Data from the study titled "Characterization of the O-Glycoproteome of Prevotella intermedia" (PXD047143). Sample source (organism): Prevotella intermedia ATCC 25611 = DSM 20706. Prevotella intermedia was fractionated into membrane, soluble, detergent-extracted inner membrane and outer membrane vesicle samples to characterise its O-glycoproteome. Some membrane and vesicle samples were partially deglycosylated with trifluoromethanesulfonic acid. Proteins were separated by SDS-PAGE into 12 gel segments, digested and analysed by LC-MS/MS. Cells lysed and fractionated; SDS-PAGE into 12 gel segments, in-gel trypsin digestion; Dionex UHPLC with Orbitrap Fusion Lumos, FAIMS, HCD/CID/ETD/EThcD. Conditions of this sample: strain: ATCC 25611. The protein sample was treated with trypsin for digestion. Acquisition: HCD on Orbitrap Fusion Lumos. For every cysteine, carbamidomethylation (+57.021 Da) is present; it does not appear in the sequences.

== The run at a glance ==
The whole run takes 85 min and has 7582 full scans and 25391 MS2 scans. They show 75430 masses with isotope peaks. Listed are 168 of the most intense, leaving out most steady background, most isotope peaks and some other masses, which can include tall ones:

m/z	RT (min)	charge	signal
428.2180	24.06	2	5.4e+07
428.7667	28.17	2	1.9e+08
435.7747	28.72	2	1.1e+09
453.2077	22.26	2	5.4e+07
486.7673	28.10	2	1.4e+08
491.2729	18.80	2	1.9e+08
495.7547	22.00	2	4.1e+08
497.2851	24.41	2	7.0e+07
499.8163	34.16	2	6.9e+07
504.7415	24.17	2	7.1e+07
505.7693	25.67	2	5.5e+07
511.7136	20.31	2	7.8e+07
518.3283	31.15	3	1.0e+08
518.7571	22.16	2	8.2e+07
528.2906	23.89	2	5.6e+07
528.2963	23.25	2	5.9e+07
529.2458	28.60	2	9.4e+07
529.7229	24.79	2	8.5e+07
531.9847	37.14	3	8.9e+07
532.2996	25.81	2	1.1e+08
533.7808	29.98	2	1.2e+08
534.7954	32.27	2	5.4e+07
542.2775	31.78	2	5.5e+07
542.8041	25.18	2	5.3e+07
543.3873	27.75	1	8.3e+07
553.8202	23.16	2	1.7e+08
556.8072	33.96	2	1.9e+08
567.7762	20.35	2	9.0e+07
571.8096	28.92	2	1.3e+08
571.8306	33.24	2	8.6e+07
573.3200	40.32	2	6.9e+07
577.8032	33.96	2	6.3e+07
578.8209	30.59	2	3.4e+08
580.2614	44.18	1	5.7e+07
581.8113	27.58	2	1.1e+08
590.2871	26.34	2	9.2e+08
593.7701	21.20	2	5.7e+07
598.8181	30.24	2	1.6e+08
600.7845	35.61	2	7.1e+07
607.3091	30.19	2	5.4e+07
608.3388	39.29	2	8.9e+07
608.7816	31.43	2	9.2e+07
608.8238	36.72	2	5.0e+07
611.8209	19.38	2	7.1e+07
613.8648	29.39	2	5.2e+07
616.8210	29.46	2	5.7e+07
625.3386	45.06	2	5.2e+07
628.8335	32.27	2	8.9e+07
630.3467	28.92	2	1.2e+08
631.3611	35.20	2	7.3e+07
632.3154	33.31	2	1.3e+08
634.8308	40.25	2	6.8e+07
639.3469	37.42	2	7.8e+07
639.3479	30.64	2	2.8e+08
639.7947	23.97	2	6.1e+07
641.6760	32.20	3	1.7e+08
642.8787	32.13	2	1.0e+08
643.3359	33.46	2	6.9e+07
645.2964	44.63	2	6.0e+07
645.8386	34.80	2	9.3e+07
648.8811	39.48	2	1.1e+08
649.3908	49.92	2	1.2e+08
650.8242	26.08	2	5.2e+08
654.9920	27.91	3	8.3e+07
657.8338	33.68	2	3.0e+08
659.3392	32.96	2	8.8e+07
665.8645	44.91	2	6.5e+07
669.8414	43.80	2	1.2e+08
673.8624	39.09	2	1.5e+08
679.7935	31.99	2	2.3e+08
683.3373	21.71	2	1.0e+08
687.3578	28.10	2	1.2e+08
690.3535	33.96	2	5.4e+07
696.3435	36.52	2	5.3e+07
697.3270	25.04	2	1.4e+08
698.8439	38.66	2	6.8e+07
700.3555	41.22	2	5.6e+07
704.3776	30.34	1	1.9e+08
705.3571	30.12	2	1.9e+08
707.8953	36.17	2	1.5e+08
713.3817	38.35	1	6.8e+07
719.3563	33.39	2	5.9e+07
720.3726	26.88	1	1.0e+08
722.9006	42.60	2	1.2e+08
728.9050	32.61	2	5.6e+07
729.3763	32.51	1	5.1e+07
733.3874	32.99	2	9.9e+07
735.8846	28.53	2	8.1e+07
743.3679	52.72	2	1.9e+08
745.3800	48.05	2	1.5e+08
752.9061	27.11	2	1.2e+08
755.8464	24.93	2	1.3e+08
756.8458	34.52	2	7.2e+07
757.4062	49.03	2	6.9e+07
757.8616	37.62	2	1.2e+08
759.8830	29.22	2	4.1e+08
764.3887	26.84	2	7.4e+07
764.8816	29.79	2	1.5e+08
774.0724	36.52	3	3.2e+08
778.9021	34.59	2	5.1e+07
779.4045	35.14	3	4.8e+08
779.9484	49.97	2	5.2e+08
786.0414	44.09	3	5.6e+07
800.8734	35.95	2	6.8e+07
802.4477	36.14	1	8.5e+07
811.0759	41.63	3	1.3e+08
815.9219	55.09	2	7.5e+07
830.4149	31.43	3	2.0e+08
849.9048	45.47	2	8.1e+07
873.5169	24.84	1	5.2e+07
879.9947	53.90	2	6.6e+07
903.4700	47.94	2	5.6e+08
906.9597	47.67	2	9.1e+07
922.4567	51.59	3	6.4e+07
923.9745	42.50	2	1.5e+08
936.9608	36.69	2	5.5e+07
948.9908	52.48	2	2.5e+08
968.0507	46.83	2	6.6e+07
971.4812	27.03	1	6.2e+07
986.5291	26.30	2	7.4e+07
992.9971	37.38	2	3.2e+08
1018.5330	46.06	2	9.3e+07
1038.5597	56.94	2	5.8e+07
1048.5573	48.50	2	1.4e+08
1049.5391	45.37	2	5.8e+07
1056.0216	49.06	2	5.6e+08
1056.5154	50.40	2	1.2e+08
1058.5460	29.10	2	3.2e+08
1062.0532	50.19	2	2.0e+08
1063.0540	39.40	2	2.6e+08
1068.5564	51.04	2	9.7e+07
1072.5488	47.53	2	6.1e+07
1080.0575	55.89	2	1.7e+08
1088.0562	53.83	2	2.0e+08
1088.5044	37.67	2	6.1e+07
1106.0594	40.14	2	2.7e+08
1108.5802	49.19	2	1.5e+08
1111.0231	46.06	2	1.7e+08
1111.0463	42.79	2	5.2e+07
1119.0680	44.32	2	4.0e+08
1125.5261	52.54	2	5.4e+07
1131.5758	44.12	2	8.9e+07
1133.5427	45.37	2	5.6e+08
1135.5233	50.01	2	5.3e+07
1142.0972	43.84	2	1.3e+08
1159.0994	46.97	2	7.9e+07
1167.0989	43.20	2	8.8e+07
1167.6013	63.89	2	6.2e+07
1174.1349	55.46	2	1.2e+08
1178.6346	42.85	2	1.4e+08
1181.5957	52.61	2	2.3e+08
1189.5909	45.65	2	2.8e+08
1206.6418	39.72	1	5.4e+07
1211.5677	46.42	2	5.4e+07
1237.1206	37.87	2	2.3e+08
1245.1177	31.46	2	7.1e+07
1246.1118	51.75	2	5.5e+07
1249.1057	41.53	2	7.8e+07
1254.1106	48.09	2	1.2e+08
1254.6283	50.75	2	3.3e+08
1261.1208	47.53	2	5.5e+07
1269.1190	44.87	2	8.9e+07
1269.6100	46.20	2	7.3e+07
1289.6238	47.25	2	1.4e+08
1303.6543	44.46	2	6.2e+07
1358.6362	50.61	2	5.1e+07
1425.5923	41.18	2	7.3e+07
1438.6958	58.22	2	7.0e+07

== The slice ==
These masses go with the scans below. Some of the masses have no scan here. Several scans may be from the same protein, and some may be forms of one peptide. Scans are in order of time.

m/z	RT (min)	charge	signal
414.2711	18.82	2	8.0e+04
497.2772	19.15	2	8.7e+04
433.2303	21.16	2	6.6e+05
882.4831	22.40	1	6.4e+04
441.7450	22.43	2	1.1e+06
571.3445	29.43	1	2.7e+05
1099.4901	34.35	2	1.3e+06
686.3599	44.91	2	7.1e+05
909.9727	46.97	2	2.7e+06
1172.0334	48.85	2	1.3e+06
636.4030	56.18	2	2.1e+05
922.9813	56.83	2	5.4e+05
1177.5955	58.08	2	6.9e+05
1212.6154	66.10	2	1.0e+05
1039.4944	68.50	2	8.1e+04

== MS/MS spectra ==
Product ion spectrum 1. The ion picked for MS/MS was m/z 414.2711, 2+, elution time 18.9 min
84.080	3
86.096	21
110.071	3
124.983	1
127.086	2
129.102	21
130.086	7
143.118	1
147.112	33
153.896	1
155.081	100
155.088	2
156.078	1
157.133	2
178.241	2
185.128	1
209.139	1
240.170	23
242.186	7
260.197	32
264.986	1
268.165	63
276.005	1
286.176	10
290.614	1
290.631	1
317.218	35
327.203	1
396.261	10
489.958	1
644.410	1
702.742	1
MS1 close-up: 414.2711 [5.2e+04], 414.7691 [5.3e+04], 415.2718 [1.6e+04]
Assignment: (+26)-QIKVSVK
Match probability: 85%
From: a variant or close relative of Cell surface protein (PI172_0719, A0AAD1BJJ1)
Labelled peaks:
84.080: immonium K-NH3
86.096: immonium L/I
127.086: a(1)
129.102: y(1)-H2O
130.086: y(1)-NH3
147.112: y(1)
155.081: b(1)
240.170: a(2)
242.186: int(IK)
268.165: b(2)
286.176: int(VSV)
396.261: b(3)

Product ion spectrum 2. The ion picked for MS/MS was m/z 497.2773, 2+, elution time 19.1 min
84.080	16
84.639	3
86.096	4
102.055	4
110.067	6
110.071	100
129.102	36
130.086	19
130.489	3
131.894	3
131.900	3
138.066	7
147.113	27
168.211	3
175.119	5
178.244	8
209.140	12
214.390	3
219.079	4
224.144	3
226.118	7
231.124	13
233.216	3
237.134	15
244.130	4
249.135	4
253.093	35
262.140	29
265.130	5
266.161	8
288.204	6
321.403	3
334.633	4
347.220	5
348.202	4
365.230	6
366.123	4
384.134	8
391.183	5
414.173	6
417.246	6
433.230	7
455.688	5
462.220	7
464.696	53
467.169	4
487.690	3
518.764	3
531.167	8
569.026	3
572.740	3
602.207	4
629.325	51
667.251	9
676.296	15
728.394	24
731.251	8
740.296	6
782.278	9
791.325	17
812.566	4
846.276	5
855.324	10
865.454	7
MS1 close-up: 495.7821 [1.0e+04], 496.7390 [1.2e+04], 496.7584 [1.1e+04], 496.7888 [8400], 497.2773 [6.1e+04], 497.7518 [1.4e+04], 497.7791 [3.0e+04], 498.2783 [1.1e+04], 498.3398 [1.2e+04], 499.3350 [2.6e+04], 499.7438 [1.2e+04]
Assignment: KHVPDELR
Match probability: 99%
From: Biosynthetic arginine decarboxylase (speA, A0A246EVF7)
Labelled peaks:
84.080: immonium K-NH3
86.096: immonium L/I
102.055: immonium E
110.071: immonium H
175.119: y(1)
249.135: b(2)-NH3
266.161: b(2)
288.204: y(2)
347.220: b(3)-H2O
348.202: b(3)-NH3
365.230: b(3)
417.246: y(3)
433.230: y(7)++
629.325: y(5)
728.394: y(6)
865.454: y(7)

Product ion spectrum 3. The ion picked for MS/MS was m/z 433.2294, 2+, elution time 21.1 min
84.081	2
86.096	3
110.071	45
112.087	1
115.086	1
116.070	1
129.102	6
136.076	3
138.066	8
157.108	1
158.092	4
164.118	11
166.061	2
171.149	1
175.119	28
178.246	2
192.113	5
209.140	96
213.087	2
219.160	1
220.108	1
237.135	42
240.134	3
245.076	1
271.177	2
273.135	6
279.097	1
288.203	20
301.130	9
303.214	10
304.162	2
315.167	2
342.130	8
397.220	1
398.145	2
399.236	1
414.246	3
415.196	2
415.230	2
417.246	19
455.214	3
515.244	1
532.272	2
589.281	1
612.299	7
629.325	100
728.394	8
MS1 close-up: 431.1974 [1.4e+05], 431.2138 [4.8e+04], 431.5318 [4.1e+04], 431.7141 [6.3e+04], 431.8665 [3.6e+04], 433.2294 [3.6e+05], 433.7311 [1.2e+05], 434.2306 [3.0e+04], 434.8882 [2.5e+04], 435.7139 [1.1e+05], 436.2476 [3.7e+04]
Compared with scan 2, the neutral mass is about 128.10 Da lighter. Shared peaks include scan 2's y(1), y(2), y(3), y(5) and y(6). Moved by the same mass: scan 2's b(3) to 237.135 (b(2) here).
Assignment: HVPDELR
Match probability: 99%
From: Biosynthetic arginine decarboxylase (speA, A0A246EVF7)
Labelled peaks:
86.096: immonium L/I
110.071: immonium H
112.087: immonium R-NH3
157.108: y(1)-H2O
158.092: y(1)-NH3
175.119: y(1)
209.140: a(2)
213.087: int(PD)
237.135: b(2)
245.076: int(DE)
271.177: y(2)-NH3
288.203: y(2)
315.167: y(5)++
342.130: int(PDE)
399.236: y(3)-H2O
417.246: y(3)
455.214: int(PDEL)
515.244: y(4)-NH3
532.272: y(4)
612.299: y(5)-NH3
629.325: y(5)
728.394: y(6)

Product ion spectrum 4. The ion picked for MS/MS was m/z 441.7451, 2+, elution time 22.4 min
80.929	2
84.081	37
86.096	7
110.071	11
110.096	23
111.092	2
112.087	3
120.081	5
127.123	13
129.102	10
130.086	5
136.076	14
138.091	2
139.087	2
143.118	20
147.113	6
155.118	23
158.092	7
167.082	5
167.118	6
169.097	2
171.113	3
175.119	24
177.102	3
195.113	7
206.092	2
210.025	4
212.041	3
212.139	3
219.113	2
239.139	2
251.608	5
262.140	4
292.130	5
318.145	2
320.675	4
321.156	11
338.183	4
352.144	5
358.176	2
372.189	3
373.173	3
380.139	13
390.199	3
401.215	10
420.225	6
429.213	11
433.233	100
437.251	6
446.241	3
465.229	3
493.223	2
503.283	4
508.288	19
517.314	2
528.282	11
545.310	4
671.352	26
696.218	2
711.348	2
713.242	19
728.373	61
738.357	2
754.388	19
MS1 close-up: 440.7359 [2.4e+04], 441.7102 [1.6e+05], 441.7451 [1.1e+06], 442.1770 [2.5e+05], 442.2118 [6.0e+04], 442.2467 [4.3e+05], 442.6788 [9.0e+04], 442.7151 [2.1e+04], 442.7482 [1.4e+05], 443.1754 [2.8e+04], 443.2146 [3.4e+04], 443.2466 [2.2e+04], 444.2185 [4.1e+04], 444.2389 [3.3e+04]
Assignment: (+26)-KGYAVYR
Match probability: 90%
From: Small ribosomal subunit protein bS16 (rpsP, A0A246ETC1)
Labelled peaks:
84.081: immonium K-NH3
112.087: immonium R-NH3
127.123: a(1)
136.076: immonium Y
143.118: int(AV-CO)
155.118: b(1)
158.092: y(1)-NH3
171.113: int(AV)
175.119: y(1)
195.113: b(2)-NH3
212.139: b(2)
292.130: int(GYA)
321.156: y(2)-NH3
338.183: y(2)
358.176: b(3)-NH3
420.225: y(3)-NH3
429.213: b(4)-NH3
433.233: prec-NH3++
437.251: y(3)
446.241: b(4)
508.288: y(4)
517.314: a(5)
528.282: b(5)-NH3
545.310: b(5)
671.352: y(5)
711.348: y(6)-NH3
728.373: y(6)

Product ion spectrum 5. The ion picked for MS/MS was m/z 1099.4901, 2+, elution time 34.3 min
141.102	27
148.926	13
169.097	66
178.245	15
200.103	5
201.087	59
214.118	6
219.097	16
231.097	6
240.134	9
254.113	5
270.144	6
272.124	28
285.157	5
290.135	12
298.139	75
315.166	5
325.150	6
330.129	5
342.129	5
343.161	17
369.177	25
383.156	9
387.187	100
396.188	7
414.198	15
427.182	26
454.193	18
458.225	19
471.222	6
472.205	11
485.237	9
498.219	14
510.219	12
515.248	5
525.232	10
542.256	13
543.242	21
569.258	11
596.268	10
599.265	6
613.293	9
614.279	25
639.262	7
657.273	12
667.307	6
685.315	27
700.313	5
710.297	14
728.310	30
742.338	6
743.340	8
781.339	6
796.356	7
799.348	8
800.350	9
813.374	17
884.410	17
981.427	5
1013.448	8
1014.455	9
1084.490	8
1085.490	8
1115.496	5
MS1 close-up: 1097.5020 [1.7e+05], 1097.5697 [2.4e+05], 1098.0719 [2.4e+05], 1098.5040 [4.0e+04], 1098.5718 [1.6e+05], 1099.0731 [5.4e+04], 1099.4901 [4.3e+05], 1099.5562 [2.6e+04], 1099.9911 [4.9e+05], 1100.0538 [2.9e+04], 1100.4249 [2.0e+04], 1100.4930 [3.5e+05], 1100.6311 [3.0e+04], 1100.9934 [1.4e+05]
Assignment: AAEAEAAAQAEAPAEETEAPAEA
Match probability: 99%
From: Small ribosomal subunit protein bS16 (rpsP, A0A246ETC1)
Labelled peaks:
141.102: int(AP-CO)
169.097: int(AP)
200.103: int(AQ)
201.087: y(2)-H2O
214.118: int(AAA)
219.097: y(2)
231.097: int(ET)
240.134: int(APA)
254.113: b(3)-H2O
272.124: b(3)
290.135: y(3)
298.139: int(EAP)
315.166: a(4)
325.150: b(4)-H2O
330.129: int(EAE)
343.161: b(4)
369.177: y(4)-H2O
387.187: y(4)
427.182: int(PAEE)
454.193: b(5)-H2O
458.225: y(5)
472.205: b(5)
515.248: a(6)
525.232: b(6)-H2O
543.242: b(6)
569.258: y(6)-H2O
596.268: b(7)-H2O
614.279: b(7)
657.273: int(PAEETE)
667.307: b(8)-H2O
685.315: b(8)
799.348: y(8)-H2O
800.350: y(8)-H2O M+1
813.374: b(9)
884.410: b(10)
1013.448: b(11)
1014.455: b(11) M+1
1084.490: b(12)
1085.490: b(12) M+1

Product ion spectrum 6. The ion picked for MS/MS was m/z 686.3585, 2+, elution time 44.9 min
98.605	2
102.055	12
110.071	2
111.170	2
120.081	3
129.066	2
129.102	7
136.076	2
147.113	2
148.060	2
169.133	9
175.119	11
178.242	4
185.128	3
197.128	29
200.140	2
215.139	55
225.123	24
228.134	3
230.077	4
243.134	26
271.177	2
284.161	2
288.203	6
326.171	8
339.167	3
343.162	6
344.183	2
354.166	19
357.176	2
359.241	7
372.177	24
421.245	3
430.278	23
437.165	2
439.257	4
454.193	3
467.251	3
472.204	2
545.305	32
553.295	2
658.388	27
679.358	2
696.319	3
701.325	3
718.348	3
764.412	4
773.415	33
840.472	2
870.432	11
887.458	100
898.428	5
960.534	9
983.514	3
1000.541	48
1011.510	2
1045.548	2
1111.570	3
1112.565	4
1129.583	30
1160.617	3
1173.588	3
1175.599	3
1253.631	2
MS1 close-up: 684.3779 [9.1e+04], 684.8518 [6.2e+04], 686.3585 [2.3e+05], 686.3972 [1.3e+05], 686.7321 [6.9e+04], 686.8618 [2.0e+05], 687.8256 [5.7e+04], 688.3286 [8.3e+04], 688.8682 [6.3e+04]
Assignment: ELEINDIDAALR
Match probability: 99%
From: Carbamoyl phosphate synthase large subunit (CTM59_00705, A0A2M8TL82)
Labelled peaks:
102.055: a(1)
175.119: y(1)
185.128: int(AL)
200.140: int(IN-CO)
215.139: a(2)
225.123: b(2)-H2O
228.134: int(IN)
230.077: int(ND)
243.134: b(2)
271.177: y(2)-NH3
288.203: y(2)
339.167: int(EIN-H2O)
343.162: int(IND)
344.183: a(3)
354.166: b(3)-H2O
357.176: int(EIN)
359.241: y(3)
372.177: b(3)
430.278: y(4)
467.251: b(4)-H2O
472.204: int(EIND)
545.305: y(5)
658.388: y(6)
696.319: b(6)-H2O
773.415: y(7)
870.432: y(8)-NH3
887.458: y(8)
983.514: y(9)-NH3
1000.541: y(9)
1111.570: y(10)-H2O
1112.565: y(10)-NH3
1129.583: y(10)

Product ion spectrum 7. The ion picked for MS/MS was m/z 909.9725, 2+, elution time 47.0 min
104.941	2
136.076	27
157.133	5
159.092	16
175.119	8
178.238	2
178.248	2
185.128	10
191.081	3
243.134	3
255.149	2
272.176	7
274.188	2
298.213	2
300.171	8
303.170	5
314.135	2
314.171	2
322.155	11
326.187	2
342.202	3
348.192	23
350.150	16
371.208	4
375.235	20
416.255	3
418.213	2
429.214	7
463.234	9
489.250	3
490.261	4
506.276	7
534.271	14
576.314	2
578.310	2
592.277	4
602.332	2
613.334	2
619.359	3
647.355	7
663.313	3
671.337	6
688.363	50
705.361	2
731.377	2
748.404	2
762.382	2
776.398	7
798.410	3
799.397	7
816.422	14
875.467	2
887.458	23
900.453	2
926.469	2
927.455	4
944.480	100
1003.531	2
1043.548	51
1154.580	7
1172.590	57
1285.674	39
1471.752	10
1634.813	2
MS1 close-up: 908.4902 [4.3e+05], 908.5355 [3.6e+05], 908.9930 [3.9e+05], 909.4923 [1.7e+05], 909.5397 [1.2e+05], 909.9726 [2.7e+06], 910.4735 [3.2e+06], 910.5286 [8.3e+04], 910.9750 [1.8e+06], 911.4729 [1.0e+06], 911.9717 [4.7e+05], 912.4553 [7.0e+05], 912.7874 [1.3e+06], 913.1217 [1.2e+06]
Assignment: ALYWLEVGAQPTDTVR
Match probability: 99%
From: Small ribosomal subunit protein bS16 (rpsP, A0A246ETC1)
Labelled peaks:
136.076: immonium Y
157.133: a(2)
159.092: immonium W
175.119: y(1)
185.128: b(2)
243.134: int(LE)
272.176: int(WL-CO)
274.188: y(2)
300.171: int(WL)
314.135: int(PTD)
322.155: int(YW-CO)
342.202: int(LEV)
348.192: b(3)
350.150: int(YW)
375.235: y(3)
429.214: int(WLE)
463.234: int(LYW)
490.261: y(4)
506.276: a(4)
534.271: b(4)
576.314: int(LYWL)
592.277: int(YWLE)
619.359: a(5)
647.355: b(5)
671.337: y(6)-NH3
688.363: y(6)
748.404: a(6)
776.398: b(6)
798.410: y(7)-H2O
799.397: y(7)-NH3
816.422: y(7)
875.467: b(7)
887.458: y(8)
926.469: y(9)-H2O
927.455: y(9)-NH3
944.480: y(9)
1003.531: b(9)
1043.548: y(10)
1154.580: y(11)-H2O
1172.590: y(11)
1285.674: y(12)
1471.752: y(13)
1634.813: y(14)

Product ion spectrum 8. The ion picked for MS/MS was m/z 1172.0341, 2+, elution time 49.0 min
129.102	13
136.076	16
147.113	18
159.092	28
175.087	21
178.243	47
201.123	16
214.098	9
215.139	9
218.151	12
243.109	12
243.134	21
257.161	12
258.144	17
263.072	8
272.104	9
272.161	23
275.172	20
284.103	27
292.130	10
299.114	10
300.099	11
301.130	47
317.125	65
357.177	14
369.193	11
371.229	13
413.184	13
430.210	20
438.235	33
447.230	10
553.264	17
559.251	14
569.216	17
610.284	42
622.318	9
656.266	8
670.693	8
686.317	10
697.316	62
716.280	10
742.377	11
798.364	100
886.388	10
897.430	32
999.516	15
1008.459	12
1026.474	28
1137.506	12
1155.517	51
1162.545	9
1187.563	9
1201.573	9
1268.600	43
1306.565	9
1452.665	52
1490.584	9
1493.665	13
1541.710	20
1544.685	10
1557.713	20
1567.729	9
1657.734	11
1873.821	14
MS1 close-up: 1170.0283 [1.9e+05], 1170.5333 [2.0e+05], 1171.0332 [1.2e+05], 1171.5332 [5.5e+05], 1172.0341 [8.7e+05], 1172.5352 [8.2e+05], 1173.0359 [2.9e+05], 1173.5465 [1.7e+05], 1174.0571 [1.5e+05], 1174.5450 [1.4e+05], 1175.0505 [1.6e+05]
Assignment: GVCDHFGLTDDVDLIM(ox)GTFSK
Match probability: 90%
From: 8-amino-7-oxononanoate synthase (PIOMA14_I_0560, A0A0S3UHR4)
Labelled peaks:
129.102: a(2)
147.113: y(1)
299.114: b(3)-H2O
317.125: b(3)
569.216: b(5)
622.318: y(6)-CH4SO
686.317: y(6)
716.280: b(6)
886.388: b(8)
1544.685: b(14)
1657.734: b(15)

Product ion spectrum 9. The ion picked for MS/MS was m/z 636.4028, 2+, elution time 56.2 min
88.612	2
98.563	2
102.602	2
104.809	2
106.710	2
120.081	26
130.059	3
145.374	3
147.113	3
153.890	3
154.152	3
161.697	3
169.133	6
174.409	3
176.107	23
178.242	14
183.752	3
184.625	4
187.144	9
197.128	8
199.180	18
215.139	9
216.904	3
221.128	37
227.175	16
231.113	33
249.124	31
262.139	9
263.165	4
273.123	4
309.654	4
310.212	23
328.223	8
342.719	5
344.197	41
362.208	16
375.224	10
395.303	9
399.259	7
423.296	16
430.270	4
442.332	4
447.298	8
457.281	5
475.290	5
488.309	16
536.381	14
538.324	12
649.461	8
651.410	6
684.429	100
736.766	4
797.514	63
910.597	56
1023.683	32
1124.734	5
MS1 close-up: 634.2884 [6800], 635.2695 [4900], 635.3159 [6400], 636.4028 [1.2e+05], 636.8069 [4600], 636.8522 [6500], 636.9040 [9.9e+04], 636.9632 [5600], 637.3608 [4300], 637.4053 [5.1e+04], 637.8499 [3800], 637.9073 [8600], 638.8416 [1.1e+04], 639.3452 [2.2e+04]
Assignment: FTIILPVLLDK
Match probability: 99%
From: histidine kinase (CTM46_06255, A0A2D3M6P6)
Labelled peaks:
120.081: immonium F
147.113: y(1)
169.133: int(PV-CO)
187.144: int(TI-CO)
197.128: int(PV)
199.180: int(II-CO)
215.139: int(TI)
221.128: a(2)
227.175: int(II)
231.113: b(2)-H2O
249.124: b(2)
262.139: y(2)
310.212: int(LPV)
328.223: int(TII)
342.719: y(6)++
344.197: b(3)-H2O
362.208: b(3)
375.224: y(3)
399.259: y(7)++
423.296: int(ILPV)
447.298: a(4)
457.281: b(4)-H2O
475.290: b(4)
488.309: y(4)
538.324: int(PVLLD)
684.429: y(6)
797.514: y(7)
910.597: y(8)
1023.683: y(9)
1124.734: y(10)

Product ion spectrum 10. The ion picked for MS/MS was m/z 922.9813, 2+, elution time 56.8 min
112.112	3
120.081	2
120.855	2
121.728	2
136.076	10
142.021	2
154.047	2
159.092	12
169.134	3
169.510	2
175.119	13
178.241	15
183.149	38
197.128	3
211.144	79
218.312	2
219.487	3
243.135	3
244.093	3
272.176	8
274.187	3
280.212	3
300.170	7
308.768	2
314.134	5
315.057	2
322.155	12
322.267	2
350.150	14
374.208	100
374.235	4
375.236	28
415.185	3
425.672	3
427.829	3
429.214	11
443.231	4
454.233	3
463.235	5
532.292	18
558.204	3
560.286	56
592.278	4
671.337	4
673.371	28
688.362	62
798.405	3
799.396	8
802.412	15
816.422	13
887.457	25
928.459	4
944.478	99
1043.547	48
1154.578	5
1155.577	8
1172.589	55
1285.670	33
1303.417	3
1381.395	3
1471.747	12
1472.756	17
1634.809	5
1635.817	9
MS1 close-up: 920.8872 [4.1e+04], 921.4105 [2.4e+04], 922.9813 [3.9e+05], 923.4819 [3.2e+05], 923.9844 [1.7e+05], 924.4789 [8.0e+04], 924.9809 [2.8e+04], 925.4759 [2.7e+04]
Compared with scan 7, the neutral mass is about 26.02 Da heavier. Recurring here: that scan's y(7), y(8), y(9), y(10), y(11), y(12), y(13) and y(14). Shifted by that mass: that scan's b(2) to 211.144, b(3) to 374.208, b(4) to 560.286, b(5) to 673.371, b(6) to 802.412.
Assignment: (+26)-ALYWLEVGAQPTDTVR
Match probability: 90%
From: Small ribosomal subunit protein bS16 (rpsP, A0A246ETC1)
Labelled peaks:
136.076: immonium Y
159.092: immonium W
175.119: y(1)
183.149: a(2)
211.144: b(2)
243.135: int(LE)
272.176: int(WL-CO)
274.187: y(2)
300.170: int(WL)
314.134: int(PTD)
322.155: int(YW-CO)
350.150: int(YW)
374.208: b(3)
375.236: y(3)
415.185: int(PTDT)
429.214: int(WLE)
463.235: int(LYW)
532.292: a(4)
560.286: b(4)
592.278: int(YWLE)
671.337: y(6)-NH3
673.371: b(5)
688.362: y(6)
798.405: y(7)-H2O
799.396: y(7)-NH3
802.412: b(6)
816.422: y(7)
887.457: y(8)
944.478: y(9)
1043.547: y(10)
1154.578: y(11)-H2O
1172.589: y(11)
1285.670: y(12)
1471.747: y(13)
1472.756: y(13) M+1
1634.809: y(14)
1635.817: y(14) M+1

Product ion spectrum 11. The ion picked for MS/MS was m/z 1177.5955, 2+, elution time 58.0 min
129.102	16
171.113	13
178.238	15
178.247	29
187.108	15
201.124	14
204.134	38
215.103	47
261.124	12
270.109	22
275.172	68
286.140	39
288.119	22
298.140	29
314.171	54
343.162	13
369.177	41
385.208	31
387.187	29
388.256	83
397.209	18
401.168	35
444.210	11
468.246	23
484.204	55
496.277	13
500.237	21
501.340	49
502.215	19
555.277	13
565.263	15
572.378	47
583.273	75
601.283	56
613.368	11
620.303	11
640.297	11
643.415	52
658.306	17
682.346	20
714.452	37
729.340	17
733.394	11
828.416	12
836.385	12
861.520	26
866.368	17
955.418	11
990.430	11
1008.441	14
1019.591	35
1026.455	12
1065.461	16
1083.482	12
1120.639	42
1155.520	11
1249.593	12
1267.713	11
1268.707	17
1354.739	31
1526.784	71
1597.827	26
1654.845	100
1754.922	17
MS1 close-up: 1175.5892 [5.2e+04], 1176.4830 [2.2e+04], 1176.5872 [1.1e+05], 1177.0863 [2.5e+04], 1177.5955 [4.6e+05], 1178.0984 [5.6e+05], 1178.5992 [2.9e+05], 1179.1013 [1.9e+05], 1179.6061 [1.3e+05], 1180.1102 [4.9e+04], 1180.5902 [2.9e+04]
Assignment: VDVADTVGAGDSFTGTFAAAILAGK
Match probability: 99%
From: Carbohydrate kinase (CTI16_01350, A0A2G8I2V5)
Labelled peaks:
129.102: y(1)-H2O
171.113: int(VA)
187.108: a(2)
201.124: int(TV)
204.134: y(2)
215.103: b(2)
270.109: int(ADT-H2O)
275.172: y(3)
286.140: int(DVA)
288.119: int(ADT)
314.171: b(3)
385.208: b(4)
387.187: int(VADT)
388.256: y(4)
401.168: int(DVAD)
500.237: b(5)
501.340: y(5)
572.378: y(6)
583.273: b(6)-H2O
601.283: b(6)
643.415: y(7)
682.346: b(7)-H2O
714.452: y(8)
828.416: b(9)
861.520: y(9)
1019.591: y(11)
1120.639: y(12)
1267.713: y(13)
1268.707: y(13) M+1
1354.739: y(14)
1526.784: y(16)
1597.827: y(17)
1654.845: y(18)

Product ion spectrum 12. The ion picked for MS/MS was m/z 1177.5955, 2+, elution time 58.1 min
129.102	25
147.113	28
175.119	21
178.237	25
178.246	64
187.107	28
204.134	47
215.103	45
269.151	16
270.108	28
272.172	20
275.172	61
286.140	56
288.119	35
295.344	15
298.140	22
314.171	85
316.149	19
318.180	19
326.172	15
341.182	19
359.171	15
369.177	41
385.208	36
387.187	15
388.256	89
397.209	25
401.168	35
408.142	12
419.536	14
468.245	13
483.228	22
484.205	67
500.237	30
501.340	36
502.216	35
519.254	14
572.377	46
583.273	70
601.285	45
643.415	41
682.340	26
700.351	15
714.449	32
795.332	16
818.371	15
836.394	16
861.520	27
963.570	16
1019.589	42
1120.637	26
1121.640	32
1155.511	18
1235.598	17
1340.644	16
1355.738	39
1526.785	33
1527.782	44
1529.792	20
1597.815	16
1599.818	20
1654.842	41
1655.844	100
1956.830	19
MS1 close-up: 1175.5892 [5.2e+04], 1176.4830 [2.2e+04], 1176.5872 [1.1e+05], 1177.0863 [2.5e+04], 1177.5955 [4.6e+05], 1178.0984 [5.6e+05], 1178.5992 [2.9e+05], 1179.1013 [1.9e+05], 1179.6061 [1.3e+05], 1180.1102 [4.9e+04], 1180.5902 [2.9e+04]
Same precursor as scan 11 and at about the same time. Shared peaks include scan 11's y(7), y(8), y(9), y(11), y(12), y(16), y(17) and y(18).
Assignment: VDVADTVGAGDSFTGTFAAAILAGK
Match probability: 99%
From: Carbohydrate kinase (CTI16_01350, A0A2G8I2V5)
Labelled peaks:
129.102: y(1)-H2O
147.113: y(1)
187.107: a(2)
204.134: y(2)
215.103: b(2)
270.108: int(ADT-H2O)
275.172: y(3)
286.140: int(DVA)
288.119: int(ADT)
298.140: int(DTV-H2O)
314.171: b(3)
316.149: int(DTV)
385.208: b(4)
387.187: int(VADT)
388.256: y(4)
401.168: int(DVAD)
500.237: b(5)
501.340: y(5)
572.377: y(6)
583.273: b(6)-H2O
601.285: b(6)
643.415: y(7)
682.340: b(7)-H2O
700.351: b(7)
714.449: y(8)
861.520: y(9)
1019.589: y(11)
1120.637: y(12)
1121.640: y(12) M+1
1526.785: y(16)
1527.782: y(16) M+1
1597.815: y(17)
1654.842: y(18)

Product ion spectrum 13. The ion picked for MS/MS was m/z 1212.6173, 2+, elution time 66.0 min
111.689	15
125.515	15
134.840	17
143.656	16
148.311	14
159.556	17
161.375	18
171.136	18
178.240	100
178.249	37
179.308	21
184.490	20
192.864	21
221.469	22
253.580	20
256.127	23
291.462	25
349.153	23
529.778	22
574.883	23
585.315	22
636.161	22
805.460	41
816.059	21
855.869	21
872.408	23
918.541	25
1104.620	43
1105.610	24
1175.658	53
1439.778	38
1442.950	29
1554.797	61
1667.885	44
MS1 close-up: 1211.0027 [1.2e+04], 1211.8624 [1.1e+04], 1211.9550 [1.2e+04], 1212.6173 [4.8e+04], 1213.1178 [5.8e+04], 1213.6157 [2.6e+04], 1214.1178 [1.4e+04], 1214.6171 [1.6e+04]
Assignment: EPANPTFLDTYAWILFLQER
Match probability: 90%
From: TPR domain protein (PIOMA14_I_1167, A0A0S3UJQ8)
Labelled peaks:
805.460: y(6)
918.541: y(7)
1104.620: y(8)
1175.658: y(9)
1439.778: y(11)
1554.797: y(12)
1667.885: y(13)

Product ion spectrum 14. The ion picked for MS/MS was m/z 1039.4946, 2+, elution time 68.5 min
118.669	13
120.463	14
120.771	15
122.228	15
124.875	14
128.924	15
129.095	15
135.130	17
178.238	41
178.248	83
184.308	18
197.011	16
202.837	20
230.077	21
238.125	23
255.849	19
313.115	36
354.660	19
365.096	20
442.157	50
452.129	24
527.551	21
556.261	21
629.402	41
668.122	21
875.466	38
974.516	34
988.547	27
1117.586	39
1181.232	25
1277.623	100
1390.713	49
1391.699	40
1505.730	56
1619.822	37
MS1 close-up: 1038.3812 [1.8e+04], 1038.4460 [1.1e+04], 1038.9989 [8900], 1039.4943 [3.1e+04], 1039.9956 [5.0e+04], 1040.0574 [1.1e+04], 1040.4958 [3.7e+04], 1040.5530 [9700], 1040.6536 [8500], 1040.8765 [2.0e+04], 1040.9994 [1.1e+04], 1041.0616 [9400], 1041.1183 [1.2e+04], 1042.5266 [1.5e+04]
Assignment: DNTELDLCEIMDELVLR
Match probability: 99%
From: Biosynthetic arginine decarboxylase (speA, A0A246EVF7)
Labelled peaks:
230.077: b(2)
313.115: b(3)-H2O
442.157: b(4)-H2O
629.402: y(5)
875.466: y(7)
988.547: y(8)
1117.586: y(9)
1277.623: y(10)
1390.713: y(11)
1505.730: y(12)

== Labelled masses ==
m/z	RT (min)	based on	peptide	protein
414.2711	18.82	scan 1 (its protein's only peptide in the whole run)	(+26)-QIKVSVK	a variant or close relative of Cell surface protein (A0AAD1BJJ1) (rests on one peptide)
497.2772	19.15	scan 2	KHVPDELR	speA
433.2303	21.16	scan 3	HVPDELR	speA
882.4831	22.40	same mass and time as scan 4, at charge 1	(+26)-KGYAVYR	rpsP
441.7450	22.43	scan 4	(+26)-KGYAVYR	rpsP
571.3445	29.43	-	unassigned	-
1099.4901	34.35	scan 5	AAEAEAAAQAEAPAEETEAPAEA	rpsP
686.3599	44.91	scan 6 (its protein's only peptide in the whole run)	ELEINDIDAALR	Carbamoyl phosphate synthase large subunit (A0A2M8TL82) (rests on one peptide)
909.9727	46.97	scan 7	ALYWLEVGAQPTDTVR	rpsP
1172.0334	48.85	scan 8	GVCDHFGLTDDVDLIM(ox)GTFSK	8-amino-7-oxononanoate synthase (A0A0S3UHR4)
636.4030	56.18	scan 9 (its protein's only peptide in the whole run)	FTIILPVLLDK	histidine kinase (A0A2D3M6P6) (rests on one peptide)
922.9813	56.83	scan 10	(+26)-ALYWLEVGAQPTDTVR	rpsP
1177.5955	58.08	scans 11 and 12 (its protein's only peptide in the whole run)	VDVADTVGAGDSFTGTFAAAILAGK	Carbohydrate kinase (A0A2G8I2V5) (rests on one peptide)
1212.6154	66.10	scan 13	EPANPTFLDTYAWILFLQER	TPR domain protein (A0A0S3UJQ8)
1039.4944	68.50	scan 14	DNTELDLCEIMDELVLR	speA

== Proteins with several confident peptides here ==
- Scans 2, 3 and 14: 3 peptides of Biosynthetic arginine decarboxylase (speA, A0A246EVF7). These scans cover residues 38-54 and 439-446 of its 630 residues.
- Scans 4, 5, 7 and 10: 3 peptides of Small ribosomal subunit protein bS16 (rpsP, A0A246ETC1). These scans cover residues 13-19, 56-71 and 163-185 of its 185 residues.